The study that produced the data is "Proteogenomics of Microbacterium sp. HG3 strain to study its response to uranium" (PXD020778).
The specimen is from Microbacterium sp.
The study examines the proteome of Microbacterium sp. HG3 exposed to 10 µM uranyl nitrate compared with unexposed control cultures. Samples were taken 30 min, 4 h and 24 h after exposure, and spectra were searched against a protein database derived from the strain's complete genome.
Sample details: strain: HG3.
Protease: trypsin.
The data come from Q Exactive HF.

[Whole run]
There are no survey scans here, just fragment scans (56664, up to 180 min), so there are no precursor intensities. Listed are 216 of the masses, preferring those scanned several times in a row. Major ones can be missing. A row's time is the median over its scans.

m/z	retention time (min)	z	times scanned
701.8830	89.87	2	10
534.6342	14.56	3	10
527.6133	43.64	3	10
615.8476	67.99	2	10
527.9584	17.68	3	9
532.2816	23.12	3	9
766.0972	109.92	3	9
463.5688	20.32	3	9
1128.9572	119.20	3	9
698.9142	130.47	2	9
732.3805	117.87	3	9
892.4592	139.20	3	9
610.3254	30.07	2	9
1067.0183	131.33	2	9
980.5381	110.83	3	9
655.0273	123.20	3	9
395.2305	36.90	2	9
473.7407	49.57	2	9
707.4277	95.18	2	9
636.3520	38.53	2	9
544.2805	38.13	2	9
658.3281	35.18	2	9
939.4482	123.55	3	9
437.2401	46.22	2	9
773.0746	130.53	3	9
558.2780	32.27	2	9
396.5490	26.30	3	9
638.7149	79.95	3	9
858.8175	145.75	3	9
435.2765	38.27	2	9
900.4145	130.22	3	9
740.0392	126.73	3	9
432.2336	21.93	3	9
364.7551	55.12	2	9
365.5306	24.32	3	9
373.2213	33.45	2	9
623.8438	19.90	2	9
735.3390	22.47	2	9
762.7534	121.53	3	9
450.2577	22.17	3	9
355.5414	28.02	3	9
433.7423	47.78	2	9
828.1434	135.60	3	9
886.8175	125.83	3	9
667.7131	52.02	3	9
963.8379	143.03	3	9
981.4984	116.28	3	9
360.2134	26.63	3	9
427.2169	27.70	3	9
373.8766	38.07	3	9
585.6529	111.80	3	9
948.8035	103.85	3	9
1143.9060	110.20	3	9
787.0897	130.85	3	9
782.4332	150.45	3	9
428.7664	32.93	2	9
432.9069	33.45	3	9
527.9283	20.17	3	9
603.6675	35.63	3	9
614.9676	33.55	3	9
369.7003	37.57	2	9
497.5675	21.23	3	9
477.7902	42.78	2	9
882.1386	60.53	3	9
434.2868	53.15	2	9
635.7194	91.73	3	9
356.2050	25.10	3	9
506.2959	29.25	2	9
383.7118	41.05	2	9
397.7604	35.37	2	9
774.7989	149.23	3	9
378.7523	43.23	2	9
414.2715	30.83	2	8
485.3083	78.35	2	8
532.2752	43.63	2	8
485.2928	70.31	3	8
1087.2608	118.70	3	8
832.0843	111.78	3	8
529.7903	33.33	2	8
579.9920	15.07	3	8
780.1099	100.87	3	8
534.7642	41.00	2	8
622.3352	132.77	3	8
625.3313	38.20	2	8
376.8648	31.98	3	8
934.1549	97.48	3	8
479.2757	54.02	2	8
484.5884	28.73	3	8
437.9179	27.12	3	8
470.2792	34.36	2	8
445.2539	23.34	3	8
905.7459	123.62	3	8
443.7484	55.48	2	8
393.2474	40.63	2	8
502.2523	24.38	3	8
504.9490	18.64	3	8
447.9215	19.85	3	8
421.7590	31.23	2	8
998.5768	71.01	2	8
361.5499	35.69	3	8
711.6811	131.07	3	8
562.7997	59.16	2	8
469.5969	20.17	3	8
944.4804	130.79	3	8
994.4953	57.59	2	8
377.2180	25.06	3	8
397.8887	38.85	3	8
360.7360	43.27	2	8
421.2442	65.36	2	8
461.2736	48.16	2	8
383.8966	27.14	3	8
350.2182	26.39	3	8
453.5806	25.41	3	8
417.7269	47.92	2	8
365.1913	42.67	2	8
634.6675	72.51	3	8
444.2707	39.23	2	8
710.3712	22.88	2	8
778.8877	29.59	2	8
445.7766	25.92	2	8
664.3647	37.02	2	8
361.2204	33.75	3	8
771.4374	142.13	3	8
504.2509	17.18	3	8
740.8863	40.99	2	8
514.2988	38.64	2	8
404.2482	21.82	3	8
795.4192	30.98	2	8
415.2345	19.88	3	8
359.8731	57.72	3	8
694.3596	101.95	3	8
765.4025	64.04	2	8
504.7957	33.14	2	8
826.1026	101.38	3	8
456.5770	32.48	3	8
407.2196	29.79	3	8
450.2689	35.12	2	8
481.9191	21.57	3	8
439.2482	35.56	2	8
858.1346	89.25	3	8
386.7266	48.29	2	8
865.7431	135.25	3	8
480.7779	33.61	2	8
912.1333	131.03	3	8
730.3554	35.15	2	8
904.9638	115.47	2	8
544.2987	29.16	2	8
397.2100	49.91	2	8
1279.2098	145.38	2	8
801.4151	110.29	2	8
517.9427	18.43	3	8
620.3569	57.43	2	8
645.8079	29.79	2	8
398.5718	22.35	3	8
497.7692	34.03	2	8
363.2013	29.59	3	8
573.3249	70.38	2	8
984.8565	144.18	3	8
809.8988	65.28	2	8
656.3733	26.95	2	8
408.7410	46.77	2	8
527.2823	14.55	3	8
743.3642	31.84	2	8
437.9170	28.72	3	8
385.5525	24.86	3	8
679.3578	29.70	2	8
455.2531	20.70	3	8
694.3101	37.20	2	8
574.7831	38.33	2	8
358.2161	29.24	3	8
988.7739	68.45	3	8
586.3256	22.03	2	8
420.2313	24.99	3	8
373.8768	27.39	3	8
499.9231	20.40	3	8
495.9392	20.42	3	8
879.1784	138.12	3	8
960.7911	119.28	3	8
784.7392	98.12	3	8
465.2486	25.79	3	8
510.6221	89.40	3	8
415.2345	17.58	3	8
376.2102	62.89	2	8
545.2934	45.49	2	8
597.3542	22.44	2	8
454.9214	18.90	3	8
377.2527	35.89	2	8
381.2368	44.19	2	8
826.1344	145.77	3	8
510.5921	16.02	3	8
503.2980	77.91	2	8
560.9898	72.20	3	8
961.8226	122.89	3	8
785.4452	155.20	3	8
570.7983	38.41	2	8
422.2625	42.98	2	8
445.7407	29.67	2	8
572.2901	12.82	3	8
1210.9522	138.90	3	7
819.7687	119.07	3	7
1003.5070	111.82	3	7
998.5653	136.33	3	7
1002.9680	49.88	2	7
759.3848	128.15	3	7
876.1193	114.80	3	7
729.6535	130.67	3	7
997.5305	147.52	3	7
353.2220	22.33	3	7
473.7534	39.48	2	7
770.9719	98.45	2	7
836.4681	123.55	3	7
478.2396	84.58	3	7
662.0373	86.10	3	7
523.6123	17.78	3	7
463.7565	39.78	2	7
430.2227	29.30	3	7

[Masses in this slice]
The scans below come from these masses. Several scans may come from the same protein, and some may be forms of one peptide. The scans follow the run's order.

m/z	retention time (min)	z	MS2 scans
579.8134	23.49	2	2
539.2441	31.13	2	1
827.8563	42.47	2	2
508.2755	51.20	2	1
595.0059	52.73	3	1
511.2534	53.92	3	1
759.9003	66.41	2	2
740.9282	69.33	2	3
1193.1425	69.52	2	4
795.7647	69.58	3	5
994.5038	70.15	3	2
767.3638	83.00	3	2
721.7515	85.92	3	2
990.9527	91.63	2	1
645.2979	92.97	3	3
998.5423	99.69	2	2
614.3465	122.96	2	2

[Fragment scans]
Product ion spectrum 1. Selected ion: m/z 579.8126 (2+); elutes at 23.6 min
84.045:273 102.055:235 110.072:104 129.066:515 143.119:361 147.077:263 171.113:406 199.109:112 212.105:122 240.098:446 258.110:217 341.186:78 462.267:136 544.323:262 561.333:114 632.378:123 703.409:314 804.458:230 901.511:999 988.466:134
Identified fragments: 84.045 -> imm. E-H2O, 102.055 -> a1, 143.119 -> int AV-CO, 171.113 -> int AV, 199.109 -> int PT, 240.098 -> b2-H2O, 258.110 -> b2, 462.267 -> y4, 561.333 -> y5, 632.378 -> y6, 703.409 -> y7, 804.458 -> y8, 901.511 -> y9
Sequence: EQPTAAVISSR [very high, 99%]
Source protein: Glycerol-3-phosphate dehydrogenase [NAD(P)+] (gpsA, A0AAJ5SL08, Microbacterium maritypicum)

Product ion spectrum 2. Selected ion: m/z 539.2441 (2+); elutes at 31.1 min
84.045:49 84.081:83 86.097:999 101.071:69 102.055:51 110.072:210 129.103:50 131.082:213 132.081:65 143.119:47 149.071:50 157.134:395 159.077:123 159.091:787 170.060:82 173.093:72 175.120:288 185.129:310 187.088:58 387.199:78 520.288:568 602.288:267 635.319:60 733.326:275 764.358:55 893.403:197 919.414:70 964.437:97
Identified fragments: 131.082 -> a2, 159.077 -> b2, 159.091 -> imm. W, 175.120 -> y1, 387.199 -> y3, 602.288 -> y5, 733.326 -> y6, 919.414 -> y7
Sequence: SAWMNTPDR [very high, 99%]
Probable co-eluting peptide: LAEEDPTFR, charge 2, m/z 539.26; its peaks: 185.129 -> b2, 520.288 -> y4, 635.319 -> y5, 764.358 -> y6, 893.403 -> y7, 964.437 -> y8

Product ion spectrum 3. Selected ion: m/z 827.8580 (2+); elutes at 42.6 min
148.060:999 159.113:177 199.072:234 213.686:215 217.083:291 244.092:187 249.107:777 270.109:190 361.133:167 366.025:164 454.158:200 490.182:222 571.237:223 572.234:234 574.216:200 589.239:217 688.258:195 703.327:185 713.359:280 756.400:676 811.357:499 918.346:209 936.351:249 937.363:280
Identified fragments: none made
Sequence: no confident match

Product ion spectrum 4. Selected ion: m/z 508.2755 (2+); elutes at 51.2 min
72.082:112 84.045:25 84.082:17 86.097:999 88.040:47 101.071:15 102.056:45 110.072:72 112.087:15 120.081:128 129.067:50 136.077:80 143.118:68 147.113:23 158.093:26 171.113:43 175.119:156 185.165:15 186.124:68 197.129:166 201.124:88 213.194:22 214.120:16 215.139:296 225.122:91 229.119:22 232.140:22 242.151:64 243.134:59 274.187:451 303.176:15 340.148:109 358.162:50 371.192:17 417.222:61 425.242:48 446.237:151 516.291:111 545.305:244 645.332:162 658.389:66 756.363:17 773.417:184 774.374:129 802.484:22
Identified fragments: 72.082 -> imm. V, 84.045 -> imm. E-H2O, 86.097 -> imm. L/I, 88.040 -> imm. D, 102.056 -> a1, 112.087 -> imm. R-NH3, 158.093 -> y1-NH3, 175.119 -> y1, 201.124 -> int ID-CO, 215.139 -> a2, 225.122 -> b2-H2O, 229.119 -> int ID, 243.134 -> b2, 274.187 -> y2, 340.148 -> b3-H2O, 358.162 -> b3, 371.192 -> int VGDV, 446.237 -> y4, 545.305 -> y5, 658.389 -> y6, 773.417 -> y7
Sequence: EIDIVGDVR [very high, 99%]

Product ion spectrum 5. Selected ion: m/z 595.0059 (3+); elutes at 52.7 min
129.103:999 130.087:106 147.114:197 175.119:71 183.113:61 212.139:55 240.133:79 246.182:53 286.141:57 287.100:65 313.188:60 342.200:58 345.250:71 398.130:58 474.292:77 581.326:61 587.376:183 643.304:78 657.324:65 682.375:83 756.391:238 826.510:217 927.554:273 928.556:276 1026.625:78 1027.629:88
Identified fragments: none made
Sequence: none found

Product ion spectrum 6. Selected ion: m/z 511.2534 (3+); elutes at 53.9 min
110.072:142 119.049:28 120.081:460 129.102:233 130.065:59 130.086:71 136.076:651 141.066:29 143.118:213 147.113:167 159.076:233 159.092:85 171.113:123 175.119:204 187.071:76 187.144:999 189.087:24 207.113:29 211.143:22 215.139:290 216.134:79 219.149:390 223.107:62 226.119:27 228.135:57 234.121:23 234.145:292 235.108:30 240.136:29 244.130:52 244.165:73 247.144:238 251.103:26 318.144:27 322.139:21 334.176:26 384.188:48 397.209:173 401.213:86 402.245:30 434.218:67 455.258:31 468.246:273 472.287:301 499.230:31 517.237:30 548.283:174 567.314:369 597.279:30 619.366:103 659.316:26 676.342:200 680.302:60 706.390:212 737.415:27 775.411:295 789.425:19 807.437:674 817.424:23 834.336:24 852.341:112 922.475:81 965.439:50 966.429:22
Identified fragments: 129.102 -> y1-H2O, 130.086 -> y1-NH3, 136.076 -> imm. Y, 147.113 -> y1, 159.092 -> imm. W, 216.134 -> a2, 226.119 -> b2-H2O, 234.145 -> y2, 244.130 -> b2, 322.139 -> int AYS, 334.176 -> int VAY, 397.209 -> y3, 468.246 -> y4, 499.230 -> b4-H2O, 517.237 -> b4, 567.314 -> y5, 680.302 -> b5, 737.415 -> y7, 834.336 -> b7-H2O, 852.341 -> b7, 965.439 -> b8
Sequence: KDWSYDGIVAYSK [very high, 99%]
Source protein: Cytochrome bc1 complex Rieske iron-sulfur subunit (F6W70_10195, A0AAD3X840, Microbacterium maritypicum)

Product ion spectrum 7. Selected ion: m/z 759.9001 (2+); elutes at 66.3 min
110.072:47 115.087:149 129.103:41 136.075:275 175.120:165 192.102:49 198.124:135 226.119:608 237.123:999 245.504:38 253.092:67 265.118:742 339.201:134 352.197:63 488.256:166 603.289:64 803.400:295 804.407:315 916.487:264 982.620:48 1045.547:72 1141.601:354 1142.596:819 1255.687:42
Identified fragments: 136.075 -> imm. Y, 175.120 -> y1, 198.124 -> int PQ-CO, 226.119 -> int PQ, 237.123 -> a2, 265.118 -> b2, 339.201 -> int LPQ, 488.256 -> y4, 603.289 -> y5, 803.400 -> y7, 916.487 -> y8, 1141.601 -> y10
Sequence: TYLPQLSLDNAQR [very high, 99%]

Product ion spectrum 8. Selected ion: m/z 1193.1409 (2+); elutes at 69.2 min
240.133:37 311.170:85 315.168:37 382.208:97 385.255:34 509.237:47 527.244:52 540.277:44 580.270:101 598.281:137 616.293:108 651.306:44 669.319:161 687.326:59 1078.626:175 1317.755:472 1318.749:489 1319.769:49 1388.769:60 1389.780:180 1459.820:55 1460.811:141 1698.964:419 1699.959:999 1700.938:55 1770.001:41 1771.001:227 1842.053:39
Identified fragments: 240.133 -> int AAP, 311.170 -> int AAPA, 315.168 -> int ATAA, 382.208 -> int PAAAA, 385.255 -> y3, 527.244 -> b6-H2O, 598.281 -> b7-H2O, 616.293 -> b7, 669.319 -> b8-H2O, 687.326 -> b8, 1078.626 -> y10, 1317.755 -> y13, 1318.749 -> y13 M+1, 1388.769 -> y14, 1459.820 -> y15, 1698.964 -> y18, 1770.001 -> y19
Sequence: AAETATAAPAAAAPAAPAPLEVSPLR [high, 90%]

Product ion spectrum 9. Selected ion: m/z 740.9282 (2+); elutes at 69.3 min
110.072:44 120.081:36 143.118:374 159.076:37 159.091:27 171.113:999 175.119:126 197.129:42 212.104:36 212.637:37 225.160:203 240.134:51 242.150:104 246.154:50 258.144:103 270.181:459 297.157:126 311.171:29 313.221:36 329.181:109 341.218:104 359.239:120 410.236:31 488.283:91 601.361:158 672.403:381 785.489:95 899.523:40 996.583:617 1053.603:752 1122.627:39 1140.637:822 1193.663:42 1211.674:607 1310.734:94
Identified fragments: 143.118 -> a2, 159.076 -> int AS, 171.113 -> b2, 175.119 -> y1, 212.104 -> int PN, 240.134 -> int VAS-H2O, 242.150 -> int AVA, 246.154 -> y2, 258.144 -> int VAS, 270.181 -> b3, 313.221 -> a4, 329.181 -> int AVAS, 341.218 -> b4, 359.239 -> y3, 410.236 -> b5-H2O, 488.283 -> y4, 601.361 -> y5, 672.403 -> y6, 785.489 -> y7, 899.523 -> y8, 996.583 -> y9, 1053.603 -> y10, 1140.637 -> y11, 1193.663 -> y12-H2O, 1211.674 -> y12, 1310.734 -> y13
Sequence: VAVASGPNLALEIAR [very high, 99%]
Source protein: Glycerol-3-phosphate dehydrogenase [NAD(P)+] (gpsA, A0AAJ5SL08, Microbacterium maritypicum)

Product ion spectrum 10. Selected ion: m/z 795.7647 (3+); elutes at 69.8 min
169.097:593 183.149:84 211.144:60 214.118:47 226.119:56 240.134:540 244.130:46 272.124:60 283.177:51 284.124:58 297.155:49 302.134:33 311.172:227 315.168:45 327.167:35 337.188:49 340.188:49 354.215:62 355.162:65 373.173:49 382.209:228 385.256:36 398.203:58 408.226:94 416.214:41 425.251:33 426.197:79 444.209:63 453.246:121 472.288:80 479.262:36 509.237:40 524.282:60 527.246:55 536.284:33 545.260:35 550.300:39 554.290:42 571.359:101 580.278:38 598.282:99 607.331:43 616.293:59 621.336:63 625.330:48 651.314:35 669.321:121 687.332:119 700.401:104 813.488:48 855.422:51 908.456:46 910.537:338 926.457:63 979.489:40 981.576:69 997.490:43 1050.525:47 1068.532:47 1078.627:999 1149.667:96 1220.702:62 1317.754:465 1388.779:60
Same neutral mass as scan 8, at another charge. Recurring here: that scan's b7, b8, y3, y10, y13 and y14.
Identified fragments: 169.097 -> int AP, 183.149 -> int PL-CO, 211.144 -> int PL, 214.118 -> int AAA, 240.134 -> int AAP, 244.130 -> a3, 272.124 -> b3, 284.124 -> int AET-H2O, 302.134 -> int AET, 311.172 -> int AAPA, 315.168 -> int ATAA, 337.188 -> int PAAP, 340.188 -> int PLE, 355.162 -> b4-H2O, 373.173 -> b4, 382.209 -> int PAAAA, 385.256 -> y3, 408.226 -> int PAAPA, 416.214 -> a5, 426.197 -> b5-H2O, 444.209 -> b5, 472.288 -> y4, 479.262 -> int PAAAAP, 527.246 -> b6-H2O, 545.260 -> b6, 571.359 -> y5, 598.282 -> b7-H2O, 616.293 -> b7, 669.321 -> b8-H2O, 687.332 -> b8, 700.401 -> y6, 813.488 -> y7, 855.422 -> b10, 908.456 -> b11-H2O, 910.537 -> y8, 926.457 -> b11, 979.489 -> b12-H2O, 981.576 -> y9, 997.490 -> b12, 1050.525 -> b13-H2O, 1068.532 -> b13, 1078.627 -> y10, 1149.667 -> y11, 1220.702 -> y12, 1317.754 -> y13, 1388.779 -> y14
Sequence: AAETATAAPAAAAPAAPAPLEVSPLR [very high, 99%]

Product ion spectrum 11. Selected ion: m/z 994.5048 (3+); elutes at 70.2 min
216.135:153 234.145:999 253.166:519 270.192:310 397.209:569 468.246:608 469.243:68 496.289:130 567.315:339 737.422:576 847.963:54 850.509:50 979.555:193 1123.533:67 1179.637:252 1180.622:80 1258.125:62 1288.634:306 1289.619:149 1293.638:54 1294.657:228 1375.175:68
Compared with scan 6, this peptide measures about 1449.75 Da heavier. Recurring here: scan 6's y2, y3, y4 and y5.
Identified fragments: 216.135 -> y2-H2O, 234.145 -> y2, 253.166 -> b2-NH3, 270.192 -> b2, 397.209 -> y3, 468.246 -> y4, 496.289 -> b4, 567.315 -> y5, 737.422 -> b6, 850.509 -> b7, 979.555 -> b8, 1179.637 -> b10, 1288.634 -> y11, 1294.657 -> b11
Sequence: LRPEQLIEAEDRKDWSYDGIVAYSK [very high, 99%]
Source protein: Cytochrome bc1 complex Rieske iron-sulfur subunit (F6W70_10195, A0AAD3X840, Microbacterium maritypicum)

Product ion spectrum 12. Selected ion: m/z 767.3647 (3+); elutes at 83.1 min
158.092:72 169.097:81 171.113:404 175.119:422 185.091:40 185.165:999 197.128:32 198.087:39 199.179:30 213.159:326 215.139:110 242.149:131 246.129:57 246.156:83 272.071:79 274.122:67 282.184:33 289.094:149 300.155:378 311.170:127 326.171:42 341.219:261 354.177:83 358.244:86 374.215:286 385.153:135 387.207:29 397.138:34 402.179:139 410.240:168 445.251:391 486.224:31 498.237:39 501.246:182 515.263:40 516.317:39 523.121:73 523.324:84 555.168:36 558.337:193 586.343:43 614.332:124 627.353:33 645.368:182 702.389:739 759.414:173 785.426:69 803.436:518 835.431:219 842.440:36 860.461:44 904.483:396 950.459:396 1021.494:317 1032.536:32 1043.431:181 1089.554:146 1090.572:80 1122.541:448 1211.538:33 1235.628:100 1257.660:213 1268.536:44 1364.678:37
Identified fragments: none made
Sequence: unassigned

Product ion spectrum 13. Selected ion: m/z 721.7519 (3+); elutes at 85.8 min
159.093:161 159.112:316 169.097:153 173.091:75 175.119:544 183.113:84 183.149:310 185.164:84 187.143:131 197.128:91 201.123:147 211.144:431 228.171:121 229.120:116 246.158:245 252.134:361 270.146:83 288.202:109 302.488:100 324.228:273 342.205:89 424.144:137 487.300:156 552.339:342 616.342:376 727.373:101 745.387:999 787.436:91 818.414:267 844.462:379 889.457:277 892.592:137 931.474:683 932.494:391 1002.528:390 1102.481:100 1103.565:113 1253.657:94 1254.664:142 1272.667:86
Identified fragments: 169.097 -> int PA, 173.091 -> int AT, 175.119 -> y1, 201.123 -> int LD-CO, 211.144 -> b2-NH3, 228.171 -> b2, 229.120 -> int LD, 246.158 -> y2, 252.134 -> int PAT-H2O, 270.146 -> int PAT, 324.228 -> b6-NH3²⁺, 342.205 -> int ILD, 487.300 -> y4, 552.339 -> int PLILD, 616.342 -> y5, 727.373 -> y6-H2O, 745.387 -> y6, 844.462 -> y7, 892.592 -> b8, 931.474 -> y8, 1002.528 -> y9, 1103.565 -> y10, 1253.657 -> y12-H2O, 1254.664 -> y12-H2O M+1
Sequence: VKPLILDLPATASVEEQIAR [very high, 99%]

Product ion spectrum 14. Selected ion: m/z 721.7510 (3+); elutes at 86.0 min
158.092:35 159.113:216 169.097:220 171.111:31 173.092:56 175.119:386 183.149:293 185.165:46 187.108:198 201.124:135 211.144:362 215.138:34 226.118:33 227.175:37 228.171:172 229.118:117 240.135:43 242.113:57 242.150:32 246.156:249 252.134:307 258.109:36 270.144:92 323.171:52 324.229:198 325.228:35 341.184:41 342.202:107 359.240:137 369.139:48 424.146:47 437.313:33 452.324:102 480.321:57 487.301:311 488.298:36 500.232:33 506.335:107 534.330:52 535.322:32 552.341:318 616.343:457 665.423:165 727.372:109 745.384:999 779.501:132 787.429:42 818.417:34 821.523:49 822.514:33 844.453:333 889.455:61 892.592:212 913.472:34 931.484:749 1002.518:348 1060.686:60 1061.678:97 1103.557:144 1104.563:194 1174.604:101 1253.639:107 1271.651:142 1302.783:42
The same precursor as scan 13 and at about the same time. The peaks in common include that scan's y2, y4, y5, y6, y7, y8, y9 and y10.
Identified fragments: 158.092 -> y1-NH3, 159.113 -> int SV-CO, 169.097 -> int PA, 173.092 -> int AT, 175.119 -> y1, 187.108 -> int SV, 201.124 -> int LD-CO, 211.144 -> b2-NH3, 227.175 -> int LI, 228.171 -> b2, 229.118 -> int LD, 242.150 -> int QI, 246.156 -> y2, 252.134 -> int PAT-H2O, 258.109 -> int EQ, 270.144 -> int PAT, 324.229 -> b6-NH3²⁺, 325.228 -> b3, 341.184 -> int PATA, 342.202 -> int ILD, 359.240 -> y3, 437.313 -> int PLIL, 452.324 -> int KPLI, 487.301 -> y4, 500.232 -> int EEQI, 552.341 -> int PLILD, 616.343 -> y5, 665.423 -> int PLILDL, 727.372 -> y6-H2O, 745.384 -> y6, 779.501 -> b7, 844.453 -> y7, 892.592 -> b8, 913.472 -> y8-H2O, 931.484 -> y8, 1002.518 -> y9, 1060.686 -> b10, 1103.557 -> y10, 1104.563 -> y10 M+1, 1174.604 -> y11, 1253.639 -> y12-H2O, 1271.651 -> y12, 1302.783 -> b13-NH3
Sequence: VKPLILDLPATASVEEQIAR [very high, 99%]

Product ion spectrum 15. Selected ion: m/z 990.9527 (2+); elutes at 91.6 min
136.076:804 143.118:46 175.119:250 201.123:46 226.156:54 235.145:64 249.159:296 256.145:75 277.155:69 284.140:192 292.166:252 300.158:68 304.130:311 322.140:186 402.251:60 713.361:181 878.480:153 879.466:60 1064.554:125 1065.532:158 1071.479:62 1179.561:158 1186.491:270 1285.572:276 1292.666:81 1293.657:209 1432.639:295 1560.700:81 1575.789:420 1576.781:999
Identified fragments: 136.076 -> imm. Y, 175.119 -> y1, 249.159 -> int YL-CO, 277.155 -> int YL, 304.130 -> b3-H2O, 322.140 -> b3, 713.361 -> y5, 1071.479 -> y8, 1285.572 -> y10, 1432.639 -> y11, 1560.700 -> y12
Sequence: GTYVQFVDQDDYLFDR [very high, 99%]

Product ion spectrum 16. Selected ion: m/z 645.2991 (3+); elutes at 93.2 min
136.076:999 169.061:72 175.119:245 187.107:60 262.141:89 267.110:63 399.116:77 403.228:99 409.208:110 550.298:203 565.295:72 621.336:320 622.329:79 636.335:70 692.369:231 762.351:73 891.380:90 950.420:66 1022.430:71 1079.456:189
Identified fragments: 136.076 -> imm. Y, 175.119 -> y1, 267.110 -> int EH, 403.228 -> y3, 550.298 -> y4, 621.336 -> y5, 692.369 -> y6, 950.420 -> b7, 1079.456 -> b8
Sequence: FLEHYMEEYAAFVER [very high, 99%]

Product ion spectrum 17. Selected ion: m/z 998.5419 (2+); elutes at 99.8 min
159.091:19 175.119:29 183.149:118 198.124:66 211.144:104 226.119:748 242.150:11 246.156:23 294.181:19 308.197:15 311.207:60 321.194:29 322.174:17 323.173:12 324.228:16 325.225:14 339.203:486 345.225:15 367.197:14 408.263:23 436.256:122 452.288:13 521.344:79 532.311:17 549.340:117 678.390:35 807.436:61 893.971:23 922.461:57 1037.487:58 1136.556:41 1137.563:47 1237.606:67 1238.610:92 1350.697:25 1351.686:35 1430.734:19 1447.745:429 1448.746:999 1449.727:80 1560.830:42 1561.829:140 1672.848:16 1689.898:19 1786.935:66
Identified fragments: 175.119 -> y1, 183.149 -> a2, 211.144 -> b2, 246.156 -> y2, 308.197 -> b3, 324.228 -> int LPI, 339.203 -> int LPQ, 345.225 -> y3, 408.263 -> a4, 436.256 -> b4, 452.288 -> int LPQL, 521.344 -> a5, 532.311 -> b5-NH3, 549.340 -> b5, 678.390 -> y6, 807.436 -> y7, 922.461 -> y8, 1037.487 -> y9, 1136.556 -> y10, 1137.563 -> y10 M+1, 1237.606 -> y11, 1238.610 -> y11 M+1, 1350.697 -> y12, 1447.745 -> y13, 1560.830 -> y14
Sequence: PLPQLPITVDDEGYLVAR [very high, 99%]
Source protein: a variant or close relative of Cytochrome bc1 complex Rieske iron-sulfur subunit (F6W70_10195, A0AAD3X840, Microbacterium maritypicum)

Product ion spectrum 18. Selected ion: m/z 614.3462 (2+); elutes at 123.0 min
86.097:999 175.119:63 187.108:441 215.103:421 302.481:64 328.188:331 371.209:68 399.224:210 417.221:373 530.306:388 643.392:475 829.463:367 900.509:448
Identified fragments: 86.097 -> imm. L/I, 175.119 -> y1, 187.108 -> a2, 215.103 -> b2, 328.188 -> b3, 371.209 -> int IAW, 399.224 -> b4, 417.221 -> y5, 530.306 -> y6, 643.392 -> y7, 829.463 -> y8, 900.509 -> y9
Sequence: DVIAWLLGGGAR [very high, 99%]

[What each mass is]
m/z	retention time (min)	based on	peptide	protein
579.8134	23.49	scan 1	EQPTAAVISSR	gpsA
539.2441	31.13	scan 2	SAWMNTPDR	-
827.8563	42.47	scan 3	unknown	-
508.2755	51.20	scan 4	EIDIVGDVR	-
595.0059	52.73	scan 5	unknown	-
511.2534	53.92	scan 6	KDWSYDGIVAYSK	Cytochrome bc1 complex Rieske iron-sulfur subunit (A0AAD3X840)
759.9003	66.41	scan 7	TYLPQLSLDNAQR	-
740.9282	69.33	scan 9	VAVASGPNLALEIAR	gpsA
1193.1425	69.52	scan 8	AAETATAAPAAAAPAAPAPLEVSPLR	-
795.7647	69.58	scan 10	AAETATAAPAAAAPAAPAPLEVSPLR	-
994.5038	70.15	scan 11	LRPEQLIEAEDRKDWSYDGIVAYSK	Cytochrome bc1 complex Rieske iron-sulfur subunit (A0AAD3X840)
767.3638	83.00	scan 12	unknown	-
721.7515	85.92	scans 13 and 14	VKPLILDLPATASVEEQIAR	-
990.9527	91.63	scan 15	GTYVQFVDQDDYLFDR	-
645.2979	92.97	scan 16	FLEHYMEEYAAFVER	-
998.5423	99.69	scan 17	PLPQLPITVDDEGYLVAR	a variant or close relative of Cytochrome bc1 complex Rieske iron-sulfur subunit (A0AAD3X840)
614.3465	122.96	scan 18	DVIAWLLGGGAR	-

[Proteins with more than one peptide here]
- Scans 1 and 9: 2 peptides of Glycerol-3-phosphate dehydrogenase [NAD(P)+] (gpsA, A0AAJ5SL08, Microbacterium maritypicum). These scans cover residues 141-166 of its 377 residues.
- Scans 6, 11 and 17: 3 peptides of Cytochrome bc1 complex Rieske iron-sulfur subunit (F6W70_10195, A0AAD3X840, Microbacterium maritypicum) or of its close relatives.